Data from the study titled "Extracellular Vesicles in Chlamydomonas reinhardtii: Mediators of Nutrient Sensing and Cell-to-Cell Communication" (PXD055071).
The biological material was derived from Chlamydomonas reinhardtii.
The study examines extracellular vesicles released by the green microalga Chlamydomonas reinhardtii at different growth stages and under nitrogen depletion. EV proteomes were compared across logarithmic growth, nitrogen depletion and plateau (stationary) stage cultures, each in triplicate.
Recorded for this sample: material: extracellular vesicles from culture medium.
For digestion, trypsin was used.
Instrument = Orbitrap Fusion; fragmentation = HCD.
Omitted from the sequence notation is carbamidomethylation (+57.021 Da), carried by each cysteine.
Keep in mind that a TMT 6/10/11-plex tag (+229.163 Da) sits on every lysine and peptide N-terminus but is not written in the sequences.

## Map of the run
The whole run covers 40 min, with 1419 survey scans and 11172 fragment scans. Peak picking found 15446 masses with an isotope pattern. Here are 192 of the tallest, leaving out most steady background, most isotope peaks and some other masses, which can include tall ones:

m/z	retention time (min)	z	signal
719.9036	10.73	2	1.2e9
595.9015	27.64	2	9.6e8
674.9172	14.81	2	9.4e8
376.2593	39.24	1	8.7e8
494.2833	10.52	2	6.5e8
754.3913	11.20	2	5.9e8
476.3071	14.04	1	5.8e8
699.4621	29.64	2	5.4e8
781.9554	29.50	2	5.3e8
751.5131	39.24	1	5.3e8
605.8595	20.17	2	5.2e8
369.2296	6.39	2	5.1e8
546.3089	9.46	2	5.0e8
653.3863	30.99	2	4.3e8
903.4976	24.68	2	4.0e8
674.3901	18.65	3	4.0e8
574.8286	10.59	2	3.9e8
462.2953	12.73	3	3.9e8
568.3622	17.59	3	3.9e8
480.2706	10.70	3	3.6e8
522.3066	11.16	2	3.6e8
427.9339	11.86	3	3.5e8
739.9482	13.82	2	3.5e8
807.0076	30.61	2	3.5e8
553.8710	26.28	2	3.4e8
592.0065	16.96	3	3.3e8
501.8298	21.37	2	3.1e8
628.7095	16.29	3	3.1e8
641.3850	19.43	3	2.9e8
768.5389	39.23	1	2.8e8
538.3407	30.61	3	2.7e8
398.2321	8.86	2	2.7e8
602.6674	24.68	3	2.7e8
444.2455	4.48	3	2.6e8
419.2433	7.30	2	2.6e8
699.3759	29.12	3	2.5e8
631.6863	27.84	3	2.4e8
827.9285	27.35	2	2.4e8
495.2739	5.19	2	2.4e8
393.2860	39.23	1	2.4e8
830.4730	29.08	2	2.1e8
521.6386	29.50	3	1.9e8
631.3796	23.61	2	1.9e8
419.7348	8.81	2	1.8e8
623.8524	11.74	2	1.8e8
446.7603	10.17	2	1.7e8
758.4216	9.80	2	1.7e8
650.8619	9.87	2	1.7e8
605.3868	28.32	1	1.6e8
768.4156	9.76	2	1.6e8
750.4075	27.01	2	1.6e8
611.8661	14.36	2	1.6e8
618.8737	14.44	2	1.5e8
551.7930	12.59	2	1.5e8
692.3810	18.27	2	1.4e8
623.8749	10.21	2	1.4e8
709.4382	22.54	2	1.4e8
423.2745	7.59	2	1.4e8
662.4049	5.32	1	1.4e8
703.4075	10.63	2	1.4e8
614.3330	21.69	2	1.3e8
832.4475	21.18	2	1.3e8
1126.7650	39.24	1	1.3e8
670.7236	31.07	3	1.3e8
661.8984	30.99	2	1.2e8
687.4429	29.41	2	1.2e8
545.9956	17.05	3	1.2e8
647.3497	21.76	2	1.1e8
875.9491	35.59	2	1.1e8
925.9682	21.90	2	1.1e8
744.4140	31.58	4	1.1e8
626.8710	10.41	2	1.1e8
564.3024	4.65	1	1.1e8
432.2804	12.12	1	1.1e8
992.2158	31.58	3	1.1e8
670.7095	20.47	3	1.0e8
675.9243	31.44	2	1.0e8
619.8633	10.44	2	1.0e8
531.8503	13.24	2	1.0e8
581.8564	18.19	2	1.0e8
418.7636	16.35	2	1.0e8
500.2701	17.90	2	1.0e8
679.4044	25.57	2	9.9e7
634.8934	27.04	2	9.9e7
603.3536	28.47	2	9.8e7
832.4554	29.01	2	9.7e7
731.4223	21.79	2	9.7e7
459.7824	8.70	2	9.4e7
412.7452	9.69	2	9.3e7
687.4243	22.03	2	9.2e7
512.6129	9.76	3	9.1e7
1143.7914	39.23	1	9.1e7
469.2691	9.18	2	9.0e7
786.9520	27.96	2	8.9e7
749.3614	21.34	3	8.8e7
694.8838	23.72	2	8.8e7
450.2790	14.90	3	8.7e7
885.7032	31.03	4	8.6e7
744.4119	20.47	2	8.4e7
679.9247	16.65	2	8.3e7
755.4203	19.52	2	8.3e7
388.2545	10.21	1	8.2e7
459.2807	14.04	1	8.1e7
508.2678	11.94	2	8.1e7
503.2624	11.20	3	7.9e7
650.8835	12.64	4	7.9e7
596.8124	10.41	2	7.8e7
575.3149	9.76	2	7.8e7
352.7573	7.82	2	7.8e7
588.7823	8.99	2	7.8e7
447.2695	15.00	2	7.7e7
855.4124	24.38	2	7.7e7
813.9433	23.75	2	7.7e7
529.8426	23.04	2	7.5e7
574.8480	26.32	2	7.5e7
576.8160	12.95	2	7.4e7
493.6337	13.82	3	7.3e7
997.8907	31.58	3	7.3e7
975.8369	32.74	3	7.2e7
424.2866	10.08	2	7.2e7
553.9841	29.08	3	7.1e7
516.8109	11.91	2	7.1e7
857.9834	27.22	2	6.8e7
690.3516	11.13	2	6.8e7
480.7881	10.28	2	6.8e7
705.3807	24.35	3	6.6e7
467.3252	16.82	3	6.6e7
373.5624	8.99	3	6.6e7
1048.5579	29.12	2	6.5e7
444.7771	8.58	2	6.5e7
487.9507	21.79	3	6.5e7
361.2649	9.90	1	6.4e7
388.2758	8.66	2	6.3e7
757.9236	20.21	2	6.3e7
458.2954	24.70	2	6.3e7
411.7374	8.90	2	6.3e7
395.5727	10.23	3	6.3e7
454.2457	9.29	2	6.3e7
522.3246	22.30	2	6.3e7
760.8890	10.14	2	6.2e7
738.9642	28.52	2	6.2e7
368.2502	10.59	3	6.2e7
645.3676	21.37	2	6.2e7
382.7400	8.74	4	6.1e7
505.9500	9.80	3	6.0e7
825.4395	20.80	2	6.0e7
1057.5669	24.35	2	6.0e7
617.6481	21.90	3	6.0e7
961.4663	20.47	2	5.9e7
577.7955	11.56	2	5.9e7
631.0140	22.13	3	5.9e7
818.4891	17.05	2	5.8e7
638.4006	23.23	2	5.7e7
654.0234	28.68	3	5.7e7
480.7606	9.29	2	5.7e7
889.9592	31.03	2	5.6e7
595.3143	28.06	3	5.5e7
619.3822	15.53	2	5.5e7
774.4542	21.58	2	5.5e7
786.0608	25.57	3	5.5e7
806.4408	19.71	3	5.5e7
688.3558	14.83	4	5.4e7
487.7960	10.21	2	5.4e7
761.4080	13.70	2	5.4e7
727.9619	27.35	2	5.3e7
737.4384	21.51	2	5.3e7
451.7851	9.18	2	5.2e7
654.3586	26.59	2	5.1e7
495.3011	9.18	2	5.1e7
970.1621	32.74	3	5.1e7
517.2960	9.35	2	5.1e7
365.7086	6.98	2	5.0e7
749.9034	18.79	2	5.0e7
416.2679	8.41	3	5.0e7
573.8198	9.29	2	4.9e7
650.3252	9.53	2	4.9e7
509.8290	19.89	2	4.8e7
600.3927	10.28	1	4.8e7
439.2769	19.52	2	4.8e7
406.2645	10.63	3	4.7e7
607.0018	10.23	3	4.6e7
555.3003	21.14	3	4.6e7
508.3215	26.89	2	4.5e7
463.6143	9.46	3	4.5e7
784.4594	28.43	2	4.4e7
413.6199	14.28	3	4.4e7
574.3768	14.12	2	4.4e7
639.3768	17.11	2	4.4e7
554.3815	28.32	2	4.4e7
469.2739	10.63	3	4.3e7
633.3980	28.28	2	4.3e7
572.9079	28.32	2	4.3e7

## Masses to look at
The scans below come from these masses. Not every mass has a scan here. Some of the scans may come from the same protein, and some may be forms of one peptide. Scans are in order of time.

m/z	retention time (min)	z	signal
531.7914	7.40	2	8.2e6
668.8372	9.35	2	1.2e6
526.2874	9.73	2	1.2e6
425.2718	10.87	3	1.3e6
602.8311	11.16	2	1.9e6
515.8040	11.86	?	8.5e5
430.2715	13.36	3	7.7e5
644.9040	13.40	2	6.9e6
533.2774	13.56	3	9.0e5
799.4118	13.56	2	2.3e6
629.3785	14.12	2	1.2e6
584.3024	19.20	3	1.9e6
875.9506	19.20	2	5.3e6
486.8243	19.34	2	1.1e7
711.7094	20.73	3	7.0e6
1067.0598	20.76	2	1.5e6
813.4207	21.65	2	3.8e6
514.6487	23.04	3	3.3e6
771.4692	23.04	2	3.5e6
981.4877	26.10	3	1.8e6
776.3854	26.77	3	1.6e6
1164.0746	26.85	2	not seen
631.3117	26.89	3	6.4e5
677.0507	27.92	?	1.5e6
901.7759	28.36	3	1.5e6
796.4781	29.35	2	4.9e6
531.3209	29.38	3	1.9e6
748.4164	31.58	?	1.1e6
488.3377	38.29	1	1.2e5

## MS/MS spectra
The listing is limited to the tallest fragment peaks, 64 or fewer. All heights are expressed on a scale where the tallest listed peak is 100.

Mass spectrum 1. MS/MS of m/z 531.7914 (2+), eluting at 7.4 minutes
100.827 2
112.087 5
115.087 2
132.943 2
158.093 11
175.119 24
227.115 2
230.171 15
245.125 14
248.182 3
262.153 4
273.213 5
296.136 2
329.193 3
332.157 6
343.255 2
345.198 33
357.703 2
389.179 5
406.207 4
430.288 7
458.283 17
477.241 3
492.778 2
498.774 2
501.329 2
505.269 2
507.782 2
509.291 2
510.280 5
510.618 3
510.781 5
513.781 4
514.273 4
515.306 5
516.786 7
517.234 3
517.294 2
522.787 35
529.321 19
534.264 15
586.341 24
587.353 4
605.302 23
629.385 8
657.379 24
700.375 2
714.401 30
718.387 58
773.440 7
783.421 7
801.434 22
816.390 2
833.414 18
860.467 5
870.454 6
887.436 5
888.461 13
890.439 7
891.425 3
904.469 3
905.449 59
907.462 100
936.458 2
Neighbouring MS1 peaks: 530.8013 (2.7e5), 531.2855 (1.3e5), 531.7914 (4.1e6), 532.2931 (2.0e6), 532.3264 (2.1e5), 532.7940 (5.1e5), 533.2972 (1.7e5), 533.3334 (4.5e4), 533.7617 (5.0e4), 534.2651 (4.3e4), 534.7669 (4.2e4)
Top hit: DLAGAGSSR
Reliability: 99%
Peak annotations:
* 112.087 = immonium R-NH3
* 158.093 = y(1)-NH3
* 175.119 = y(1)
* 230.171 = intact tag
* 245.125 = y(2)-NH3
* 262.153 = y(2)
* 332.157 = y(3)-NH3
* 345.198 = b(1)
* 389.179 = y(4)-NH3
* 406.207 = y(4)
* 430.288 = a(2)
* 458.283 = b(2)
* 477.241 = y(5)
* 501.329 = a(3)
* 517.234 = y(6)-NH3
* 522.787 = precursor-H2O 2+
* 529.321 = b(3)
* 534.264 = y(6)
* 586.341 = b(4)
* 605.302 = y(7)
* 629.385 = a(5)
* 657.379 = b(5)
* 700.375 = y(8)-H2O
* 714.401 = b(6)
* 718.387 = y(8)
* 773.440 = a(7)
* 783.421 = b(7)-H2O
* 801.434 = b(7)
* 860.467 = a(8)
* 870.454 = b(8)-H2O
* 888.461 = b(8)

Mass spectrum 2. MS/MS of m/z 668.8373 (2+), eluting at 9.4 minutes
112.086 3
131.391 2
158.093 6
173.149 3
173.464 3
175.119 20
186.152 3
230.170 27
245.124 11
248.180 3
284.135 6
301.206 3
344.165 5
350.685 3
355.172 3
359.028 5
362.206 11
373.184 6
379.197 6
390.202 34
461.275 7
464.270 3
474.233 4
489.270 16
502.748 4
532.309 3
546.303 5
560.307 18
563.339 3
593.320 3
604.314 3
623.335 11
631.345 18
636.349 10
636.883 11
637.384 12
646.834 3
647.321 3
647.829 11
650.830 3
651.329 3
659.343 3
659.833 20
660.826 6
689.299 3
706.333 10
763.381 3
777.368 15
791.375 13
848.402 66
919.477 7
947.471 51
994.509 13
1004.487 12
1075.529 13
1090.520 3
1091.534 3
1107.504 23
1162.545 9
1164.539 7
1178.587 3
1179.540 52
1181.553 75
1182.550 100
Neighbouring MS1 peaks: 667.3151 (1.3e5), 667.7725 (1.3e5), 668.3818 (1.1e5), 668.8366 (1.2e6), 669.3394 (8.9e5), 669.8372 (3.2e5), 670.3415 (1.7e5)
Top hit: CVAACGVGASR
Reliability: 99%
Peak annotations:
* 112.086 = immonium R-NH3
* 158.093 = y(1)-NH3
* 175.119 = y(1)
* 230.170 = intact tag
* 245.124 = y(2)-NH3
* 362.206 = a(1)
* 373.184 = y(4)-NH3
* 390.202 = b(1)
* 461.275 = a(2)
* 489.270 = b(2)
* 532.309 = a(3)
* 546.303 = y(6)
* 560.307 = b(3)
* 631.345 = b(4)
* 659.833 = precursor-H2O 2+
* 689.299 = y(7)-NH3
* 706.333 = y(7)
* 763.381 = a(5)
* 777.368 = y(8)
* 791.375 = b(5)
* 848.402 = b(6)
* 947.471 = b(7)
* 1004.487 = b(8)
* 1075.529 = b(9)
* 1162.545 = b(10)

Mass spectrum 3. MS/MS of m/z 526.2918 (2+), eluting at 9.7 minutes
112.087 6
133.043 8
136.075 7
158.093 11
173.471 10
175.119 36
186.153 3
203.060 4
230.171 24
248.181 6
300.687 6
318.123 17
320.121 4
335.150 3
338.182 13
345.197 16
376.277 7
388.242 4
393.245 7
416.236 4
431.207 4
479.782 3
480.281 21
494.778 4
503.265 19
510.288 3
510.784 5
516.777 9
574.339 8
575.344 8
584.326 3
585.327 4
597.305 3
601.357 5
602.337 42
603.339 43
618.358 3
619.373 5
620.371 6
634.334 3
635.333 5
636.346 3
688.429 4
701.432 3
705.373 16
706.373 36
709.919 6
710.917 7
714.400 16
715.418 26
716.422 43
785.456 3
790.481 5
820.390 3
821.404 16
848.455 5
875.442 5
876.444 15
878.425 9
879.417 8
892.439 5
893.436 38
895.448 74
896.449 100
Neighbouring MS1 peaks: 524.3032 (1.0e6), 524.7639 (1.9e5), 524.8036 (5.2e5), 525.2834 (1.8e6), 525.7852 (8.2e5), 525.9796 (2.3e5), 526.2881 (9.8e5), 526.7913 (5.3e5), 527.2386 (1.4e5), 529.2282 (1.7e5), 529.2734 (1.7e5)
Top hit: DASVICR as its M+2 isotope
Reliability: 90%
Peak annotations:
* 112.087 = immonium R-NH3
* 133.043 = immonium C(cam)
* 158.093 = y(1)-NH3
* 175.119 = y(1)
* 230.171 = intact tag
* 318.123 = y(2)-NH3
* 335.150 = y(2)
* 345.197 = b(1)
* 388.242 = a(2)
* 416.236 = b(2)
* 431.207 = y(3)-NH3
* 503.265 = b(3)
* 516.777 = precursor-NH3 2+
* 574.339 = a(4)
* 575.344 = a(4) M+1
* 584.326 = b(4)-H2O
* 585.327 = b(4)-H2O M+1
* 602.337 = b(4)
* 603.339 = b(4) M+1
* 634.334 = y(5)
* 635.333 = y(5) M+1
* 705.373 = y(6)
* 706.373 = y(6) M+1
* 715.418 = b(5)
* 716.422 = b(5) M+1
* 875.442 = b(6)
* 876.444 = b(6) M+1

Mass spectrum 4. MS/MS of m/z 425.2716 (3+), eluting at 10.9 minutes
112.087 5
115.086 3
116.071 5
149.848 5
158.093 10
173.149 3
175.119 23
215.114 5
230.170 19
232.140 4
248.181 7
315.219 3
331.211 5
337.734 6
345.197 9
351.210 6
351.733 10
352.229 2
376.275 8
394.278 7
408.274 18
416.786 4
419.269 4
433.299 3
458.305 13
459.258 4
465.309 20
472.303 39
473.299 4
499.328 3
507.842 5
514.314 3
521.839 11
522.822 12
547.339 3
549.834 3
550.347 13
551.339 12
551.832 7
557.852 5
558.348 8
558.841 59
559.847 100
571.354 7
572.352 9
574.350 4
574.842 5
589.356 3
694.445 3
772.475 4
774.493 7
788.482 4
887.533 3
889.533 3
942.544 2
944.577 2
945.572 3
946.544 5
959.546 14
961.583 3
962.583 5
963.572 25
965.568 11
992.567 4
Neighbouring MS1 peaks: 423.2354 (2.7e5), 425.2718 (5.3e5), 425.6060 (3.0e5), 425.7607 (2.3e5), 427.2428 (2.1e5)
Top hit: DKLQVGR
Reliability: 99%
Peak annotations:
* 112.087 = immonium R-NH3
* 158.093 = y(1)-NH3
* 175.119 = y(1)
* 215.114 = y(2)-NH3
* 230.170 = intact tag
* 232.140 = y(2)
* 331.211 = y(3)
* 345.197 = b(1)
* 351.733 = b(2) 2+
* 408.274 = b(3) 2+
* 419.269 = precursor-H2O 3+
* 465.309 = y(6) 2+
* 472.303 = b(4) 2+
* 521.839 = b(5) 2+
* 550.347 = b(6) 2+
* 572.352 = y(5)

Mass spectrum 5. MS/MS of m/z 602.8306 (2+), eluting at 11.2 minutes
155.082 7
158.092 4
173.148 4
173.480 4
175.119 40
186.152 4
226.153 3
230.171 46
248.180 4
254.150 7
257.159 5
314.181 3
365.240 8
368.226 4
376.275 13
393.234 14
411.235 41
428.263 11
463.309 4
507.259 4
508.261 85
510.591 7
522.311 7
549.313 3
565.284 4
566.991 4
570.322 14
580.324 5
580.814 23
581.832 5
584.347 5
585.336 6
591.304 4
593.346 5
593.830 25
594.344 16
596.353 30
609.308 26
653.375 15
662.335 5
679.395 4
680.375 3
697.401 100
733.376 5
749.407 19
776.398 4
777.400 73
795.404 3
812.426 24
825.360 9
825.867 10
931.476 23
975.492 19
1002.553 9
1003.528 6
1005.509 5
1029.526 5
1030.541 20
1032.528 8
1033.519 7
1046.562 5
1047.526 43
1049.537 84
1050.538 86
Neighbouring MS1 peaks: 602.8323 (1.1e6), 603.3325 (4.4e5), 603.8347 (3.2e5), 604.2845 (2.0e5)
Top hit: YDTPAPGVR
Reliability: 99%
Peak annotations:
* 155.082 = int PG
* 158.092 = y(1)-NH3
* 175.119 = y(1)
* 230.171 = intact tag
* 254.150 = int PGV
* 257.159 = y(2)-NH3
* 314.181 = y(3)-NH3
* 365.240 = a(1)
* 393.234 = b(1)
* 411.235 = y(4)-NH3
* 428.263 = y(4)
* 508.261 = b(2)
* 591.304 = b(3)-H2O
* 593.830 = precursor-H2O 2+
* 596.353 = y(6)
* 609.308 = b(3)
* 679.395 = y(7)-H2O
* 680.375 = y(7)-NH3
* 697.401 = y(7)
* 749.407 = a(5)
* 777.400 = b(5)
* 795.404 = y(8)-NH3
* 812.426 = y(8)
* 931.476 = b(7)
* 1002.553 = a(8)
* 1030.541 = b(8)

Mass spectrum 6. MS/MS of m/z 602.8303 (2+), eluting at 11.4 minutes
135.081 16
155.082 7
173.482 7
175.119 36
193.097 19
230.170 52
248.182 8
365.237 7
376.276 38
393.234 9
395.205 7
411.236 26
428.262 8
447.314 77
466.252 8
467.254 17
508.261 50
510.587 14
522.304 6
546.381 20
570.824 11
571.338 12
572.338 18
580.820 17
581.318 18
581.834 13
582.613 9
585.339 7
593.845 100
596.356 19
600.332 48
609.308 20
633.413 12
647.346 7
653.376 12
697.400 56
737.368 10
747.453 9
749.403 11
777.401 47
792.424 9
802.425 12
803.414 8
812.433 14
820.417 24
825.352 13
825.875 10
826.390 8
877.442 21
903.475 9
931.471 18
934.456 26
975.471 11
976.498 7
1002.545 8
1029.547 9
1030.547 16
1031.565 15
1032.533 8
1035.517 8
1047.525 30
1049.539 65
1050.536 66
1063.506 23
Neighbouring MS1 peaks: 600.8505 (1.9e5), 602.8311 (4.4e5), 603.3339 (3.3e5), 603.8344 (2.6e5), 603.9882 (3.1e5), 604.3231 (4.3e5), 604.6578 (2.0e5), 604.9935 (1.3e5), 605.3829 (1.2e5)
Same precursor as scan 5 and at about the same time. Recurring here: that scan's b(5), b(7), b(8), y(1), y(4), y(6), y(7) and y(8).
Top hit: YDTPAPGVR
Reliability: 99%
Peak annotations:
* 175.119 = y(1)
* 230.170 = intact tag
* 365.237 = a(1)
* 393.234 = b(1)
* 411.236 = y(4)-NH3
* 428.262 = y(4)
* 508.261 = b(2)
* 581.318 = a(3)
* 596.356 = y(6)
* 609.308 = b(3)
* 697.400 = y(7)
* 749.403 = a(5)
* 777.401 = b(5)
* 812.433 = y(8)
* 903.475 = a(7)
* 931.471 = b(7)
* 1002.545 = a(8)
* 1030.547 = b(8)

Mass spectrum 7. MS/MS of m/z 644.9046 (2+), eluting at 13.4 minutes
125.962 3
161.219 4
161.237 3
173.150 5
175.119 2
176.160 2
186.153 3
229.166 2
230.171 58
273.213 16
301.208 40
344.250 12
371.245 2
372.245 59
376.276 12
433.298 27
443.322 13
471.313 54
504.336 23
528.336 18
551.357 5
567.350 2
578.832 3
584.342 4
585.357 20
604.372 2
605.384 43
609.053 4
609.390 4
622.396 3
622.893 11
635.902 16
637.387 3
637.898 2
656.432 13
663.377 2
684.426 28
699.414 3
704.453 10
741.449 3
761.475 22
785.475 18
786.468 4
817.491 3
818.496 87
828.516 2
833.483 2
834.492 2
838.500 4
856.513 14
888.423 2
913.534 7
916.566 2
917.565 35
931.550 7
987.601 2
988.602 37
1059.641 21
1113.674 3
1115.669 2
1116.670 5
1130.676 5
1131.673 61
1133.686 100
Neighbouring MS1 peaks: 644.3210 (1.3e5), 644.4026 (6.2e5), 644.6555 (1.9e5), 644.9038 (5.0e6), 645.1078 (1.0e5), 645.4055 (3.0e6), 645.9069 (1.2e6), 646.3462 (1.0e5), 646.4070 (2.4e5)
Top hit: AAVGGVTAGK
Reliability: 99%
Peak annotations:
* 230.171 = intact tag
* 273.213 = a(1)
* 301.208 = b(1)
* 344.250 = a(2)
* 372.245 = b(2)
* 376.276 = y(1)
* 433.298 = y(2)
* 443.322 = a(3)
* 471.313 = b(3)
* 504.336 = y(3)
* 528.336 = b(4)
* 567.350 = b(5)-H2O
* 585.357 = b(5)
* 605.384 = y(4)
* 635.902 = precursor-H2O 2+
* 656.432 = a(6)
* 684.426 = b(6)
* 704.453 = y(5)
* 761.475 = y(6)
* 785.475 = b(7)
* 818.496 = y(7)
* 828.516 = a(8)
* 838.500 = b(8)-H2O
* 856.513 = b(8)
* 913.534 = b(9)
* 917.565 = y(8)
* 988.602 = y(9)

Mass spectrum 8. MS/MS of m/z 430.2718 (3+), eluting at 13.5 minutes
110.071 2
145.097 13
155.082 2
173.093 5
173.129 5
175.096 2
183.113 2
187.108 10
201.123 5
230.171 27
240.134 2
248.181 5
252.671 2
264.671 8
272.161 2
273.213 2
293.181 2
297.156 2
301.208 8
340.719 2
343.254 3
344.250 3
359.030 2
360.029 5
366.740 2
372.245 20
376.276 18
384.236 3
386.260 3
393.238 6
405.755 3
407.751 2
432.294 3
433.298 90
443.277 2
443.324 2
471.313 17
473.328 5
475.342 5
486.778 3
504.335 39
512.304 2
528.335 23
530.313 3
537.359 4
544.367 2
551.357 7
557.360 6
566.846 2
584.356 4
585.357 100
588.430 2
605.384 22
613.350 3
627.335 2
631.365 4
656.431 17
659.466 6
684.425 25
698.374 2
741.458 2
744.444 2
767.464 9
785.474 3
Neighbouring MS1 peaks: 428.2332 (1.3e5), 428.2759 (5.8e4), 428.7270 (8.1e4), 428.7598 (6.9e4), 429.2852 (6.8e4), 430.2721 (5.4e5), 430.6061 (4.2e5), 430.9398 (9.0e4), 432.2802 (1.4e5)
The same neutral mass as scan 7, in a different charge state and at about the same time. Shared peaks include scan 7's b(4), b(5), b(6), b(7), y(1), y(2), y(3) and y(4).
Top hit: AAVGGVTAGK
Reliability: 99%
Peak annotations:
* 145.097 = int TA-CO
* 155.082 = int TA-H2O
* 173.093 = int TA
* 173.129 = int VT-CO
* 183.113 = int VT-H2O
* 201.123 = int VT
* 230.171 = intact tag
* 252.671 = y(3) 2+
* 272.161 = int VTA
* 273.213 = a(1)
* 301.208 = b(1)
* 344.250 = a(2)
* 372.245 = b(2)
* 376.276 = y(1)
* 433.298 = y(2)
* 443.324 = a(3)
* 471.313 = b(3)
* 504.335 = y(3)
* 528.335 = b(4)
* 557.360 = a(5)
* 585.357 = b(5)
* 605.384 = y(4)
* 656.431 = a(6)
* 684.425 = b(6)
* 744.444 = y(6)-NH3
* 767.464 = b(7)-H2O
* 785.474 = b(7)

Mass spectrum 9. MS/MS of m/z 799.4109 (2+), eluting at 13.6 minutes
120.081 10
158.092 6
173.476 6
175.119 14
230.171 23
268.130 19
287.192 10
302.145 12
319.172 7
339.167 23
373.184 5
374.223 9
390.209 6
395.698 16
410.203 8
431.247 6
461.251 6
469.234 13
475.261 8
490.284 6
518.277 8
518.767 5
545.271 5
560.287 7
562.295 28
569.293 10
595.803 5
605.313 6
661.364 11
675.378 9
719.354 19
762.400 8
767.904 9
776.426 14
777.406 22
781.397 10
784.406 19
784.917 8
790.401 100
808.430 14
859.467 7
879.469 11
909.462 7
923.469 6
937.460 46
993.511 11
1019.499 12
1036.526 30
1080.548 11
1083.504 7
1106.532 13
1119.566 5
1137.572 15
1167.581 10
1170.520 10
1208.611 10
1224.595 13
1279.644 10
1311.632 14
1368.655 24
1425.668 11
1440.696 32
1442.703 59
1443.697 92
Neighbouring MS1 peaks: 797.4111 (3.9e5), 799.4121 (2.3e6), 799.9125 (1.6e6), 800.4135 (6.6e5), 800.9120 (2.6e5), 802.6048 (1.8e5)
Top hit: GSGSSNAFVTAASGR
Reliability: 99%
Peak annotations:
* 120.081 = immonium F
* 158.092 = y(1)-NH3
* 175.119 = y(1)
* 230.171 = intact tag
* 287.192 = b(1)
* 302.145 = y(3)-NH3
* 319.172 = y(3)
* 373.184 = y(4)-NH3
* 374.223 = b(2)
* 390.209 = y(4)
* 431.247 = b(3)
* 461.251 = y(5)
* 490.284 = a(4)
* 518.277 = b(4)
* 545.271 = y(6)-NH3
* 562.295 = y(6)
* 605.313 = b(5)
* 661.364 = y(7)
* 719.354 = b(6)
* 762.400 = a(7)
* 790.401 = b(7)
* 808.430 = y(8)
* 879.469 = y(9)
* 909.462 = a(8)
* 937.460 = b(8)
* 993.511 = y(10)
* 1019.499 = b(9)-NH3
* 1036.526 = b(9)
* 1080.548 = y(11)
* 1119.566 = b(10)-H2O
* 1137.572 = b(10)
* 1167.581 = y(12)
* 1208.611 = b(11)
* 1224.595 = y(13)
* 1279.644 = b(12)
* 1311.632 = y(14)

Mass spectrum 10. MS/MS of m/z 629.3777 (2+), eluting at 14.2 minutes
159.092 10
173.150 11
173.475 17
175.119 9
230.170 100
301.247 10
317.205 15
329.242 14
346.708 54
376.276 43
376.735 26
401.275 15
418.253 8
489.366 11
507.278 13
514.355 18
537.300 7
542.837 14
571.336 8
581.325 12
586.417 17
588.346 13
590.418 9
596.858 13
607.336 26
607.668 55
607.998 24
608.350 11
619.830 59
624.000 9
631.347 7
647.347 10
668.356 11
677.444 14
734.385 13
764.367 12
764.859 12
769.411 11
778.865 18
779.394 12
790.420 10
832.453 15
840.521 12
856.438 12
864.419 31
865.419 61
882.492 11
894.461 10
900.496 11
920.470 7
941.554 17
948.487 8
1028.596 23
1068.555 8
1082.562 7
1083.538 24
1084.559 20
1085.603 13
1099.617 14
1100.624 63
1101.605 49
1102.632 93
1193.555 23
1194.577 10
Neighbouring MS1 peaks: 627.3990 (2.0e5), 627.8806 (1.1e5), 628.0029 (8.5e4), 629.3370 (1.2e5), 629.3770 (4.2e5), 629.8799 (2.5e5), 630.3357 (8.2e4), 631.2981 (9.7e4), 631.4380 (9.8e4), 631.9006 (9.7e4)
Top hit: STYSTLK
Reliability: 90%
Peak annotations:
* 230.170 = intact tag
* 317.205 = b(1)
* 376.276 = y(1)
* 418.253 = b(2)
* 489.366 = y(2)
* 581.325 = b(3)
* 590.418 = y(3)
* 668.356 = b(4)
* 677.444 = y(4)
* 769.411 = b(5)
* 840.521 = y(5)
* 882.492 = b(6)
* 941.554 = y(6)

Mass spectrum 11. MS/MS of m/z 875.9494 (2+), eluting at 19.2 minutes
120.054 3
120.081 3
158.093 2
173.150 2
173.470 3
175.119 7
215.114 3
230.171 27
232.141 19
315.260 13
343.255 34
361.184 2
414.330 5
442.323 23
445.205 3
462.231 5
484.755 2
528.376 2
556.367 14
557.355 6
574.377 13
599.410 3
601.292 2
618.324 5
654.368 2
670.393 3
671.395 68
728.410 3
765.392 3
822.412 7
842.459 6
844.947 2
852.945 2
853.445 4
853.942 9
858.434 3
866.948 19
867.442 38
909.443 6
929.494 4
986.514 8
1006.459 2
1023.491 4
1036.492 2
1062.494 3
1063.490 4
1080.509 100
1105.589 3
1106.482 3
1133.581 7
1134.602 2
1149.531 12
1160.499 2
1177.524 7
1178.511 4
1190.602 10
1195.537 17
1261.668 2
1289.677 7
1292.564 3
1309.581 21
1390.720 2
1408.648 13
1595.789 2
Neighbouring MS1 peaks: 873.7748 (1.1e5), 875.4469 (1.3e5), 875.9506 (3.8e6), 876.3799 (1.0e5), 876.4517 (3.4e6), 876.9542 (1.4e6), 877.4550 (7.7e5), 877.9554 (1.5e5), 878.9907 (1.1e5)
Top hit: LVNN(+0.98)GNSGFGVTEGR
Reliability: 99%
Peak annotations:
* 120.081 = immonium F
* 158.093 = y(1)-NH3
* 175.119 = y(1)
* 215.114 = y(2)-NH3
* 230.171 = intact tag
* 232.141 = y(2)
* 315.260 = a(1)
* 343.255 = b(1)
* 361.184 = y(3)
* 414.330 = a(2)
* 442.323 = b(2)
* 445.205 = y(4)-NH3
* 462.231 = y(4)
* 528.376 = a(3)
* 556.367 = b(3)
* 601.292 = y(6)-NH3
* 618.324 = y(6)
* 654.368 = b(4)-NH3
* 671.395 = b(4)
* 728.410 = b(5)
* 765.392 = y(7)
* 822.412 = y(8)
* 842.459 = b(6)
* 866.948 = precursor-H2O 2+
* 867.442 = precursor-NH3 2+
* 909.443 = y(9)
* 929.494 = b(7)
* 986.514 = b(8)
* 1006.459 = y(10)-NH3
* 1023.491 = y(10)
* 1062.494 = y(11)-H2O
* 1063.490 = y(11)-NH3
* 1080.509 = y(11)
* 1105.589 = a(9)
* 1133.581 = b(9)
* 1177.524 = y(12)-H2O
* 1178.511 = y(12)-NH3
* 1190.602 = b(10)
* 1195.537 = y(12)
* 1261.668 = a(11)
* 1289.677 = b(11)
* 1292.564 = y(13)-NH3
* 1309.581 = y(13)
* 1390.720 = b(12)
* 1408.648 = y(14)

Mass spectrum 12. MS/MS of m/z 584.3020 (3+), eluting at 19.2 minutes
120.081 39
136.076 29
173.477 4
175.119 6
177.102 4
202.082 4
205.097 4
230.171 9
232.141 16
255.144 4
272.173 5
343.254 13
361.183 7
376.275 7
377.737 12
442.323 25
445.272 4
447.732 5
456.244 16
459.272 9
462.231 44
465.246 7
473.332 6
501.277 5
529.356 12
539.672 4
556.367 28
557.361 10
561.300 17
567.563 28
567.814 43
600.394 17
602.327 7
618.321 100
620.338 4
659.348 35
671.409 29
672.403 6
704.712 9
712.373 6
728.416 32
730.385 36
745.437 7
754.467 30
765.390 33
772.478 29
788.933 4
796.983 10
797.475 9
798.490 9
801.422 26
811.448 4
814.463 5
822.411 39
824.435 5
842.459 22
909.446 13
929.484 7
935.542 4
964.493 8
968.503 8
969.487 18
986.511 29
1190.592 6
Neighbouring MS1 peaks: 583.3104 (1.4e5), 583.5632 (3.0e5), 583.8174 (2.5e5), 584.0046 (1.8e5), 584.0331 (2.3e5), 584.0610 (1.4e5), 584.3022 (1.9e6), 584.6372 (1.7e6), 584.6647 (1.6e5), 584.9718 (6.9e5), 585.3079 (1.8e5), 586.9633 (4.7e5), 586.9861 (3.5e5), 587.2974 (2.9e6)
Same neutral mass as scan 11, at another charge and at about the same time. Recurring here: that scan's y(1), y(2), y(3), y(4), y(6), y(7), y(8) and y(9).
Top hit: LVNN(+0.98)GNSGFGVTEGR
Reliability: 95%
Peak annotations:
* 120.081 = immonium F
* 175.119 = y(1)
* 177.102 = int GF-CO
* 202.082 = int NS
* 205.097 = int GF
* 230.171 = intact tag
* 232.141 = y(2)
* 343.254 = b(1)
* 361.183 = y(3)
* 442.323 = b(2)
* 462.231 = y(4)
* 556.367 = b(3)
* 561.300 = y(5)
* 618.321 = y(6)
* 728.416 = b(5)
* 765.390 = y(7)
* 814.463 = a(6)
* 822.411 = y(8)
* 842.459 = b(6)
* 909.446 = y(9)
* 929.484 = b(7)
* 968.503 = b(8)-H2O
* 969.487 = b(8)-NH3
* 986.511 = b(8)
* 1190.592 = b(10)

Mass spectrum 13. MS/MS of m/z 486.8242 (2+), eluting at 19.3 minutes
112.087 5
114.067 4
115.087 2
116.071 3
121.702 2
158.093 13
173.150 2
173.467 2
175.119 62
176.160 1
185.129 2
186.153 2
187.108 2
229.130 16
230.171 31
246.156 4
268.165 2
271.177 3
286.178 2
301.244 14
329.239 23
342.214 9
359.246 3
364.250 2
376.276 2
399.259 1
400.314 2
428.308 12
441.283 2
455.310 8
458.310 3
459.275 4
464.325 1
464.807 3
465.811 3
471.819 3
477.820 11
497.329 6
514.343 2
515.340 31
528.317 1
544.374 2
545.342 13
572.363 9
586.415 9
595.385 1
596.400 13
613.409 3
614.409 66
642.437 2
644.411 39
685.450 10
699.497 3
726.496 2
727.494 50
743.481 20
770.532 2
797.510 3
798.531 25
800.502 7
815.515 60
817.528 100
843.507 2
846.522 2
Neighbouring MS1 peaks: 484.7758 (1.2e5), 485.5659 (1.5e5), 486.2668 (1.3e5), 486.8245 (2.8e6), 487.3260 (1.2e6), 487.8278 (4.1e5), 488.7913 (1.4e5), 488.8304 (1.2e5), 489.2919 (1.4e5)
Top hit: VVSVLAR
Reliability: 98%
Peak annotations:
* 112.087 = immonium R-NH3
* 158.093 = y(1)-NH3
* 175.119 = y(1)
* 185.129 = int LA
* 187.108 = int VS
* 229.130 = y(2)-NH3
* 230.171 = intact tag
* 246.156 = y(2)
* 268.165 = int VSV-H2O
* 286.178 = int VSV
* 301.244 = a(1)
* 329.239 = b(1)
* 342.214 = y(3)-NH3
* 399.259 = int VSVL
* 400.314 = a(2)
* 428.308 = b(2)
* 441.283 = y(4)-NH3
* 458.310 = y(4)
* 477.820 = precursor-H2O 2+
* 497.329 = b(3)-H2O
* 515.340 = b(3)
* 528.317 = y(5)-NH3
* 545.342 = y(5)
* 586.415 = a(4)
* 596.400 = b(4)-H2O
* 614.409 = b(4)
* 644.411 = y(6)
* 699.497 = a(5)
* 727.494 = b(5)
* 770.532 = a(6)
* 798.531 = b(6)

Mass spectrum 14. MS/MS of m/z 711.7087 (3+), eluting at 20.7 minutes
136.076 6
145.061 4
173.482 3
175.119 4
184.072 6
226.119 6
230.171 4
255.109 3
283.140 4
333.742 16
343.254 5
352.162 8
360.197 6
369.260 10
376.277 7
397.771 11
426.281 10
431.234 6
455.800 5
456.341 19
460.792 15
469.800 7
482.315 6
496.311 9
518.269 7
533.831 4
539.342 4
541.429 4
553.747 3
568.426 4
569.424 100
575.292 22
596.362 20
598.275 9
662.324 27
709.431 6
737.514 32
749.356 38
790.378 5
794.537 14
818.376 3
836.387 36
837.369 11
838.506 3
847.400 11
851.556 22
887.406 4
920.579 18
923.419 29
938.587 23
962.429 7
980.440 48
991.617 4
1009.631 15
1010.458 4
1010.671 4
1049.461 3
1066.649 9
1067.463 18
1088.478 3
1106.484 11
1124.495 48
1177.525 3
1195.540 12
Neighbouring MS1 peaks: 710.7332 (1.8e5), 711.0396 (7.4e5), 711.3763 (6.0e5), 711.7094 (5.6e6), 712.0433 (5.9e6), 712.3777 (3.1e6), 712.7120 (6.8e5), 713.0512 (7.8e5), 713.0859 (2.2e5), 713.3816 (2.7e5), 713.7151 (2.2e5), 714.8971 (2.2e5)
Top hit: LLLPAGGSAGSGSSSSGSAGGAR
Reliability: 99%
Peak annotations:
* 145.061 = int GS
* 175.119 = y(1)
* 226.119 = int PAG
* 230.171 = intact tag
* 283.140 = int PAGG
* 343.254 = b(1)
* 360.197 = y(4)
* 431.234 = y(5)
* 456.341 = b(2)
* 518.269 = y(6)
* 541.429 = a(3)
* 553.747 = y(14)-H2O 2+
* 569.424 = b(3)
* 575.292 = y(7)
* 598.275 = y(15) 2+
* 662.324 = y(8)
* 737.514 = b(5)
* 749.356 = y(9)
* 794.537 = b(6)
* 818.376 = y(10)-H2O
* 836.387 = y(10)
* 851.556 = b(7)
* 920.579 = b(8)-H2O
* 923.419 = y(11)
* 938.587 = b(8)
* 962.429 = y(12)-H2O
* 980.440 = y(12)
* 991.617 = b(9)-H2O
* 1009.631 = b(9)
* 1049.461 = y(13)-H2O
* 1066.649 = b(10)
* 1067.463 = y(13)
* 1106.484 = y(14)-H2O
* 1124.495 = y(14)
* 1177.525 = y(15)-H2O
* 1195.540 = y(15)

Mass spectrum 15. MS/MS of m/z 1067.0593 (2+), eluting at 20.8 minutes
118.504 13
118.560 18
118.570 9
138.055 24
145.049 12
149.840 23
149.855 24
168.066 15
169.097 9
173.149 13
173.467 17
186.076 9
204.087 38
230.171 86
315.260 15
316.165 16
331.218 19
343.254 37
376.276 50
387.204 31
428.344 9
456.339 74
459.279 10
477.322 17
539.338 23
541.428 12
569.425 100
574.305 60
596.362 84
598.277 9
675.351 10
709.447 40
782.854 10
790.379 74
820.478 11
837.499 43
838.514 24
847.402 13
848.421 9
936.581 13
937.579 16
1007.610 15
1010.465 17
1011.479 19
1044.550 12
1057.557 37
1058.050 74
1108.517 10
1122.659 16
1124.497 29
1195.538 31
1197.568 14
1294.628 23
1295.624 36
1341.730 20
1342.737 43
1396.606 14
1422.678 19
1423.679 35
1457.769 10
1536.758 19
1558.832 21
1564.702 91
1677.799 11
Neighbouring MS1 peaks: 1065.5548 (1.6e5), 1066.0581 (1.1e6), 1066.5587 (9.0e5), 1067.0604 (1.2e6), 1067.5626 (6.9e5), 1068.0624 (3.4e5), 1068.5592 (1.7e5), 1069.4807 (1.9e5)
Same neutral mass as scan 14, at another charge and at about the same time. Recurring here: that scan's b(1), b(2), b(3), y(14) and y(15).
Top hit: LLLPAGGSAGSGSSSSGSAGGAR
Reliability: 90%
Peak annotations:
* 230.171 = intact tag
* 315.260 = a(1)
* 343.254 = b(1)
* 428.344 = a(2)
* 456.339 = b(2)
* 541.428 = a(3)
* 569.425 = b(3)
* 782.854 = y(20) 2+
* 1058.050 = precursor-H2O 2+
* 1124.497 = y(14)
* 1195.538 = y(15)
* 1396.606 = y(18)
* 1558.832 = b(16)
* 1564.702 = y(20)
* 1677.799 = y(21)

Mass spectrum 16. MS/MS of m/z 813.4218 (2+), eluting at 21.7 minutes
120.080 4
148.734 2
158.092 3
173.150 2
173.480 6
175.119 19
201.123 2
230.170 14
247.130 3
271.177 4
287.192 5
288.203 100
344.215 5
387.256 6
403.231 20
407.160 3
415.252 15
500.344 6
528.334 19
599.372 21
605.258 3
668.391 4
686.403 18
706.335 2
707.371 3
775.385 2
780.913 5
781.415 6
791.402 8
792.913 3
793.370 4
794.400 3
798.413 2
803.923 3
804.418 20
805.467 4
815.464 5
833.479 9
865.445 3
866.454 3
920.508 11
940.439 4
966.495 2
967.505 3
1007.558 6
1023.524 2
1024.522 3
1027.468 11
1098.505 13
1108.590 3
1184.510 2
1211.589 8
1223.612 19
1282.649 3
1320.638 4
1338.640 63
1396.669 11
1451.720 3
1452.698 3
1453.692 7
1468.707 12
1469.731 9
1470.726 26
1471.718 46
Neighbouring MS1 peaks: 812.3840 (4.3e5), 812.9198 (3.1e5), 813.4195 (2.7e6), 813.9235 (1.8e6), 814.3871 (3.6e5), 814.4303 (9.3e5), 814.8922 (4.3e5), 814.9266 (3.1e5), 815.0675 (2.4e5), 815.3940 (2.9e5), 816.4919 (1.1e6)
Top hit: GGALASFSSTDDLR
Reliability: 99%
Peak annotations:
* 120.080 = immonium F
* 158.092 = y(1)-NH3
* 175.119 = y(1)
* 230.170 = intact tag
* 271.177 = y(2)-NH3
* 287.192 = b(1)
* 288.203 = y(2)
* 344.215 = b(2)
* 387.256 = a(3)
* 403.231 = y(3)
* 415.252 = b(3)
* 500.344 = a(4)
* 528.334 = b(4)
* 599.372 = b(5)
* 668.391 = b(6)-H2O
* 686.403 = b(6)
* 706.335 = y(6)
* 793.370 = y(7)
* 804.418 = precursor-H2O 2+
* 815.464 = b(7)-H2O
* 833.479 = b(7)
* 920.508 = b(8)
* 940.439 = y(8)
* 1027.468 = y(9)
* 1098.505 = y(10)
* 1108.590 = b(10)
* 1211.589 = y(11)
* 1223.612 = b(11)
* 1320.638 = b(12)-H2O
* 1338.640 = b(12)
* 1451.720 = b(13)

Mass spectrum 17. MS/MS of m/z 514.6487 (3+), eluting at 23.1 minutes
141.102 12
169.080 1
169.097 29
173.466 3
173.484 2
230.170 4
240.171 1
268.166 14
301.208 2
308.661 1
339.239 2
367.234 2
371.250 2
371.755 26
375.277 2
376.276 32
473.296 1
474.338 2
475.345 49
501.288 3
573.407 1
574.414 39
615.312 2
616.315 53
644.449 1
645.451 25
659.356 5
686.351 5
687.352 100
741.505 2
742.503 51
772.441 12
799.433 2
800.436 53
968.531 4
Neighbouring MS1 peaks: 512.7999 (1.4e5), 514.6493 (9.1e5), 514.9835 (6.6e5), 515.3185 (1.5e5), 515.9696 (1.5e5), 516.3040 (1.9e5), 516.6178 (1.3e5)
Top hit: AAEDAIPAVVK
Reliability: 99%
Peak annotations:
* 141.102 = int PA-CO
* 169.097 = int PA
* 230.170 = intact tag
* 268.166 = int PAV
* 301.208 = b(1)
* 367.234 = int PAVV
* 371.755 = y(5) 2+
* 376.276 = y(1)
* 473.296 = a(3)
* 475.345 = y(2)
* 501.288 = b(3)
* 574.414 = y(3)
* 616.315 = b(4)
* 645.451 = y(4)
* 659.356 = a(5)
* 687.352 = b(5)
* 742.503 = y(5)
* 772.441 = a(6)
* 800.436 = b(6)
* 968.531 = b(8)

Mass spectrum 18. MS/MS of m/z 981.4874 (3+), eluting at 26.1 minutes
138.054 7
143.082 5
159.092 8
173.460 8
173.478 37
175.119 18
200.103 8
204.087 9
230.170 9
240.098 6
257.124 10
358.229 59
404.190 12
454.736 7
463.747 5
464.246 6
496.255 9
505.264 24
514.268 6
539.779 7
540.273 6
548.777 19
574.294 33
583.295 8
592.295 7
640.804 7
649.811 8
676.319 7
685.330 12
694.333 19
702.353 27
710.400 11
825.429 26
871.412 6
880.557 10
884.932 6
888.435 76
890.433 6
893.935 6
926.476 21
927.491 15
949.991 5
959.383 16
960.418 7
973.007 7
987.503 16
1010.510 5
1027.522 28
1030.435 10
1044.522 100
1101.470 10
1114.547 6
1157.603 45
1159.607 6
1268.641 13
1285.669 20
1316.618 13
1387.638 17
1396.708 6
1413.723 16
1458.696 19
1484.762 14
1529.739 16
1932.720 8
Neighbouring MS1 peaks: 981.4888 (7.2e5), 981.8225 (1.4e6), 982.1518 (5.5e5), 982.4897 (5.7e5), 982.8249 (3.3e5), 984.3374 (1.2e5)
Top hit: QPPGTDTTSSDAAAQQLGVWQGLNDR
Reliability: 99%
Peak annotations:
* 143.082 = int AA
* 159.092 = immonium W
* 175.119 = y(1)
* 200.103 = int AQ
* 230.170 = intact tag
* 257.124 = int QQ
* 358.229 = b(1)
* 404.190 = y(3)
* 574.294 = y(5)
* 685.330 = y(6)-NH3
* 702.353 = y(6)
* 710.400 = b(5)
* 825.429 = b(6)
* 871.412 = y(7)-NH3
* 888.435 = y(7)
* 926.476 = b(7)
* 987.503 = y(8)
* 1010.510 = b(8)-NH3
* 1027.522 = b(8)
* 1044.522 = y(9)
* 1114.547 = b(9)
* 1157.603 = y(10)
* 1268.641 = y(11)-NH3
* 1285.669 = y(11)
* 1316.618 = b(11)
* 1387.638 = b(12)
* 1396.708 = y(12)-NH3
* 1413.723 = y(12)
* 1458.696 = b(13)
* 1484.762 = y(13)
* 1529.739 = b(14)

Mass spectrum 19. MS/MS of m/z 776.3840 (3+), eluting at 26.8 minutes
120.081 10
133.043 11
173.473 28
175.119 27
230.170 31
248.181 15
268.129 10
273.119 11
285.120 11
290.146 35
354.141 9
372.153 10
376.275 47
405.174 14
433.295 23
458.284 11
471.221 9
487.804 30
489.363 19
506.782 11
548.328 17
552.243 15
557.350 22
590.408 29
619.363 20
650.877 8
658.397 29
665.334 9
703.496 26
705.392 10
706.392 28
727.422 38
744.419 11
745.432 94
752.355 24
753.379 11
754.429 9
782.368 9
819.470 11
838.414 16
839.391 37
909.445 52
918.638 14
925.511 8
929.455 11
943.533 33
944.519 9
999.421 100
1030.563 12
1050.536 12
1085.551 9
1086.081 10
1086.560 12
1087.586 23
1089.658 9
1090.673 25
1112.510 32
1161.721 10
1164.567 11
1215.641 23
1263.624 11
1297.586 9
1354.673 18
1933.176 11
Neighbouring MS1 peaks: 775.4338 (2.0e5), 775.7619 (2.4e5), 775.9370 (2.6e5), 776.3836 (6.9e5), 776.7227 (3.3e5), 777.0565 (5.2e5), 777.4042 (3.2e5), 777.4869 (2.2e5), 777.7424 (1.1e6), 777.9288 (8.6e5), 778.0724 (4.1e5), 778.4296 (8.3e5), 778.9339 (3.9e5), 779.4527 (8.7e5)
Top hit: VEVTSPTSGQICSSLFDDR
Reliability: 99%
Peak annotations:
* 120.081 = immonium F
* 133.043 = immonium C(cam)
* 175.119 = y(1)
* 230.170 = intact tag
* 273.119 = y(2)-NH3
* 290.146 = y(2)
* 405.174 = y(3)
* 458.284 = b(2)
* 471.221 = int PTSGQ
* 552.243 = y(4)
* 557.350 = b(3)
* 658.397 = b(4)
* 665.334 = y(5)
* 727.422 = b(5)-H2O
* 745.432 = b(5)
* 752.355 = y(6)
* 839.391 = y(7)
* 925.511 = b(7)-H2O
* 943.533 = b(7)
* 999.421 = y(8)
* 1030.563 = b(8)
* 1087.586 = b(9)
* 1112.510 = y(9)
* 1215.641 = b(10)
* 1297.586 = y(11)

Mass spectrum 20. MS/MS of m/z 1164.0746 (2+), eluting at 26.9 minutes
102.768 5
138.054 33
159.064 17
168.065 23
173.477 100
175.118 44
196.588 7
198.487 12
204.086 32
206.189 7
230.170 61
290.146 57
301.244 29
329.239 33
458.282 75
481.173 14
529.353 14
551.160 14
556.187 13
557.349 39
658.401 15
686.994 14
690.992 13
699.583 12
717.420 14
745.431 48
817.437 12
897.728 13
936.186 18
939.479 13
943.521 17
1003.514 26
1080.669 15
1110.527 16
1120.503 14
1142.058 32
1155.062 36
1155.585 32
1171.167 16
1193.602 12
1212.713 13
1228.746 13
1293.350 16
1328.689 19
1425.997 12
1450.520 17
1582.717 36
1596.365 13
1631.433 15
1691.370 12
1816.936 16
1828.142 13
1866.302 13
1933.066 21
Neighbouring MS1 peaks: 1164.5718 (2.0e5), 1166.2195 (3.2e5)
Same neutral mass as scan 19, at another charge and at about the same time. The peaks in common include scan 19's b(2), b(3), b(4), b(5), b(7), y(1) and y(2).
Top hit: VEVTSPTSGQICSSLFDDR
Reliability: 90%
Peak annotations:
* 175.118 = y(1)
* 230.170 = intact tag
* 290.146 = y(2)
* 301.244 = a(1)
* 329.239 = b(1)
* 458.282 = b(2)
* 529.353 = a(3)
* 557.349 = b(3)
* 658.401 = b(4)
* 745.431 = b(5)
* 943.521 = b(7)
* 1155.062 = precursor-H2O 2+
* 1582.717 = y(14)

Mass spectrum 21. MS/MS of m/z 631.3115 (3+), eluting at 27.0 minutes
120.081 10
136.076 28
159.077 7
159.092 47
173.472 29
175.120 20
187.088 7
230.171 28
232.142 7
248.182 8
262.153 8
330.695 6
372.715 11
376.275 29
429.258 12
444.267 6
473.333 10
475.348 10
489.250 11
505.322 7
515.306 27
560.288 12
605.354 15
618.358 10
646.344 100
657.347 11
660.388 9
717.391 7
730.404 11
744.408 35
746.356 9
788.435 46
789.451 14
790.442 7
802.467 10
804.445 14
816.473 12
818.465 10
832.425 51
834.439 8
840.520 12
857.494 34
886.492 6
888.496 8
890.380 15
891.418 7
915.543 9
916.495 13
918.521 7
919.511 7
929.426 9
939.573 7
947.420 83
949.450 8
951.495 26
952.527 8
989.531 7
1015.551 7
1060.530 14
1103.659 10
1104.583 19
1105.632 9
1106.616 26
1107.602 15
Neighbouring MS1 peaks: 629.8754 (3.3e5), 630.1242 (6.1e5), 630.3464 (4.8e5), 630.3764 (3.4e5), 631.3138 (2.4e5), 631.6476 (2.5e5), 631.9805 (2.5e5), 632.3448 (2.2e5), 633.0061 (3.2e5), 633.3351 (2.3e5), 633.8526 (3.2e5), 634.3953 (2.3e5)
Top hit: DVAMWLGGSDAAQEGR
Reliability: 99%
Peak annotations:
* 159.092 = immonium W
* 175.120 = y(1)
* 230.171 = intact tag
* 232.142 = y(2)
* 444.267 = b(2)
* 489.250 = y(4)
* 515.306 = b(3)
* 560.288 = y(5)
* 646.344 = b(4)
* 746.356 = y(7)
* 832.425 = b(5)
* 929.426 = y(10)-H2O
* 947.420 = y(10)

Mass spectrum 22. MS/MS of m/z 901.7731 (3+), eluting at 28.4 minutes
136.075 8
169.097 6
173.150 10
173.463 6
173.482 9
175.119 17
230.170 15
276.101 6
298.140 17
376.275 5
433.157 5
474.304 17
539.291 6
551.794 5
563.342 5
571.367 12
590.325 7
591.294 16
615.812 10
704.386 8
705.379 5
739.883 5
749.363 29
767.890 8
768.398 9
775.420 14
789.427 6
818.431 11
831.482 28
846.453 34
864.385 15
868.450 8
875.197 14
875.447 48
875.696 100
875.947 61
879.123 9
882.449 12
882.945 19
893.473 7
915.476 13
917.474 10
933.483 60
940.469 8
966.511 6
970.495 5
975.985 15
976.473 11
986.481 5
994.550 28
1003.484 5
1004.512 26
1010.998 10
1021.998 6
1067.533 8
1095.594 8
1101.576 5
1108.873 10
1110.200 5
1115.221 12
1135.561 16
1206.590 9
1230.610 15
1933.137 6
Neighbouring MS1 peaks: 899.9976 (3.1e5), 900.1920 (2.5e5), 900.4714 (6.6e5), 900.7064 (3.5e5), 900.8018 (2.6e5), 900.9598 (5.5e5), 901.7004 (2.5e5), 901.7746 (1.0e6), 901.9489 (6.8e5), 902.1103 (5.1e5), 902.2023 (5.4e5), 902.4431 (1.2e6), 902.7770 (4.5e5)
Top hit: LDLPYYTTDDAAMASGGAAQTSVR
Reliability: 99%
Peak annotations:
* 136.075 = immonium Y
* 175.119 = y(1)
* 230.170 = intact tag
* 433.157 = int TTDD
* 571.367 = b(3)
* 590.325 = y(5)
* 789.427 = y(8)
* 831.482 = b(5)
* 846.453 = y(9)
* 915.476 = y(10)-H2O
* 933.483 = y(10)
* 994.550 = b(6)
* 1004.512 = y(11)
* 1095.594 = b(7)
* 1135.561 = y(12)
* 1206.590 = y(13)

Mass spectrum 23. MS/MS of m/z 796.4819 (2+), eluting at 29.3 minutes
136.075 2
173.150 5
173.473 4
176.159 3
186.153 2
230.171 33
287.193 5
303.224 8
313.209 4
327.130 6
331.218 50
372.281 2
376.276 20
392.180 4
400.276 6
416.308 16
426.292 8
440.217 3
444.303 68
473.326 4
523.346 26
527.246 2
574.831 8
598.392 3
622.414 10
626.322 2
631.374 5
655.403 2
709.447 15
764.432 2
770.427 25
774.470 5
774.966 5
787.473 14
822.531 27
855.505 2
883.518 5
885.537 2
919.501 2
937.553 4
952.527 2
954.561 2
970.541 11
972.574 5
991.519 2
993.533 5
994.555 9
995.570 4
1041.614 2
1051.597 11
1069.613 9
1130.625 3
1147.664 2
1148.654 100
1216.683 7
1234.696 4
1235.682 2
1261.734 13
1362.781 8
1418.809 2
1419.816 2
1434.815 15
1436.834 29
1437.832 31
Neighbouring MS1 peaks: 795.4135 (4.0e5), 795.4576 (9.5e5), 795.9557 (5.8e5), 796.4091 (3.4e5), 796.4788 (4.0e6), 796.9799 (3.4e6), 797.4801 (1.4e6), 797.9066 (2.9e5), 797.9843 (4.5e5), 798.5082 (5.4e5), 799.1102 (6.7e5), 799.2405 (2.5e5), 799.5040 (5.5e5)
Top hit: TLPGGDLSVFK
Reliability: 90%
Peak annotations:
* 230.171 = intact tag
* 303.224 = a(1)
* 327.130 = int PGGD
* 331.218 = b(1)
* 376.276 = y(1)
* 416.308 = a(2)
* 426.292 = b(2)-H2O
* 440.217 = int PGGDL
* 444.303 = b(2)
* 523.346 = y(2)
* 527.246 = int PGGDLS
* 574.831 = y(9) 2+
* 622.414 = y(3)
* 631.374 = y(10) 2+
* 655.403 = b(5)
* 709.447 = y(4)
* 770.427 = b(6)
* 787.473 = precursor-H2O 2+
* 822.531 = y(5)
* 883.518 = b(7)
* 937.553 = y(6)
* 952.527 = b(8)-H2O
* 970.541 = b(8)
* 1041.614 = a(9)
* 1051.597 = y(8)
* 1069.613 = b(9)
* 1148.654 = y(9)
* 1216.683 = b(10)
* 1261.734 = y(10)

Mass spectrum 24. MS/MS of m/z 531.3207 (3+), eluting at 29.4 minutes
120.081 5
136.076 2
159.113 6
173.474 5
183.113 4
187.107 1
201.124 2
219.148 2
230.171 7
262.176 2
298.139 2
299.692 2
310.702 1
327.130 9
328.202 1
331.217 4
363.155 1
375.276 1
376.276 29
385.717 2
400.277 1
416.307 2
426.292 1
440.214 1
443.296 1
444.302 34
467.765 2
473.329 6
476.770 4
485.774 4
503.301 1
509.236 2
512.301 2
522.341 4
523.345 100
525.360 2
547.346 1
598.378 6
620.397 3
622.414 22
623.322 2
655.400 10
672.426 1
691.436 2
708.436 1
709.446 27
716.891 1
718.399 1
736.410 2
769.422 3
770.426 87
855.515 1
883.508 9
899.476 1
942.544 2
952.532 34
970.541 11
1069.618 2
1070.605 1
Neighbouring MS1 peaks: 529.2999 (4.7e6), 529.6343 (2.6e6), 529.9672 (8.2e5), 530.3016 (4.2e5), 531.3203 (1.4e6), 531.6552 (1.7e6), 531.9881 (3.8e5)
Same neutral mass as scan 23, at another charge and at about the same time. Shared peaks include that scan's b(6), b(7), b(8), b(9), y(1), y(2), y(3) and y(4).
Top hit: TLPGGDLSVFK
Reliability: 99%
Peak annotations:
* 120.081 = immonium F
* 159.113 = int SV-CO
* 183.113 = int LS-H2O
* 187.107 = int SV
* 201.124 = int LS
* 230.171 = intact tag
* 262.176 = y(2) 2+
* 327.130 = int PGGD
* 331.217 = b(1)
* 376.276 = y(1)
* 416.307 = a(2)
* 426.292 = b(2)-H2O
* 440.214 = int PGGDL
* 444.302 = b(2)
* 523.345 = y(2)
* 598.378 = b(4)
* 622.414 = y(3)
* 655.400 = b(5)
* 691.436 = y(4)-H2O
* 709.446 = y(4)
* 770.426 = b(6)
* 855.515 = a(7)
* 883.508 = b(7)
* 942.544 = a(8)
* 952.532 = b(8)-H2O
* 970.541 = b(8)
* 1069.618 = b(9)

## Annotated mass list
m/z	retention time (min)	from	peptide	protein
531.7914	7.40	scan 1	DLAGAGSSR	Chitinase (A0A2K3DBP7)
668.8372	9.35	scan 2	CVAACGVGASR	Chitinase (A0A2K3DBP7)
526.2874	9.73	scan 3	DASVICR as its M+2 isotope	Chitinase (A0A2K3DBP7)
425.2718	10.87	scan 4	DKLQVGR	Chitinase (A0A2K3DBP7)
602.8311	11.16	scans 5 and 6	YDTPAPGVR	Chitinase (A0A2K3DBP7)
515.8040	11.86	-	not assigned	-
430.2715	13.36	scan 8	AAVGGVTAGK	Chitinase (A0A2K3DBP7)
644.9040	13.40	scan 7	AAVGGVTAGK	Chitinase (A0A2K3DBP7)
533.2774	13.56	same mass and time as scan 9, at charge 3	GSGSSNAFVTAASGR	Chitinase (A0A2K3DBP7)
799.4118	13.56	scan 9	GSGSSNAFVTAASGR	Chitinase (A0A2K3DBP7)
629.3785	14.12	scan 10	STYSTLK	Chitinase (A0A2K3DBP7)
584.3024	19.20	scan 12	LVNN(+0.98)GNSGFGVTEGR	Chitinase (A0A2K3DBP7)
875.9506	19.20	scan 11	LVNN(+0.98)GNSGFGVTEGR	Chitinase (A0A2K3DBP7)
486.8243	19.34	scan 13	VVSVLAR	Chitinase (A0A2K3DBP7)
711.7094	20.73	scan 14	LLLPAGGSAGSGSSSSGSAGGAR	Chitinase (A0A2K3DBP7)
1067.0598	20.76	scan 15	LLLPAGGSAGSGSSSSGSAGGAR	Chitinase (A0A2K3DBP7)
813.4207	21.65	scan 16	GGALASFSSTDDLR	Chitinase (A0A2K3DBP7)
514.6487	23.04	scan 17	AAEDAIPAVVK	Chitinase (A0A2K3DBP7)
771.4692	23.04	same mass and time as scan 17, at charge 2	AAEDAIPAVVK	Chitinase (A0A2K3DBP7)
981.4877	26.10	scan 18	QPPGTDTTSSDAAAQQLGVWQGLNDR	Chitinase (A0A2K3DBP7)
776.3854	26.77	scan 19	VEVTSPTSGQICSSLFDDR	Chitinase (A0A2K3DBP7)
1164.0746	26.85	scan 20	VEVTSPTSGQICSSLFDDR	Chitinase (A0A2K3DBP7)
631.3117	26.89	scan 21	DVAMWLGGSDAAQEGR	Chitinase (A0A2K3DBP7)
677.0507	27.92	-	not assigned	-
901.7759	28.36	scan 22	LDLPYYTTDDAAMASGGAAQTSVR	Chitinase (A0A2K3DBP7)
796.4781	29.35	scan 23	TLPGGDLSVFK	Chitinase (A0A2K3DBP7)
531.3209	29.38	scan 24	TLPGGDLSVFK	Chitinase (A0A2K3DBP7)
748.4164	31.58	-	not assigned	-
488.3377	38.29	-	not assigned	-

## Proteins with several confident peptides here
- Scans 1, 2, 3, 4, 5, 6, 7, 8, 9, 10, 11, 12, 13, 14, 15, 16, 17, 18, 19, 20, 21, 22, 23 and 24: 18 peptides of Chitinase (CHLRE_10g458350v5, A0A2K3DBP7). These scans cover residues 51-76, 177-191, 1207-1229, 1395-1410, 2910-2916, 3061-3084, 3279-3292, 3413-3427, 4194-4219, 5094-5104, 5447-5455, 6048-6058, 6709-6715, 6769-6777, 7377-7383, 7528-7538 and 8025-8034 of its 9051 residues.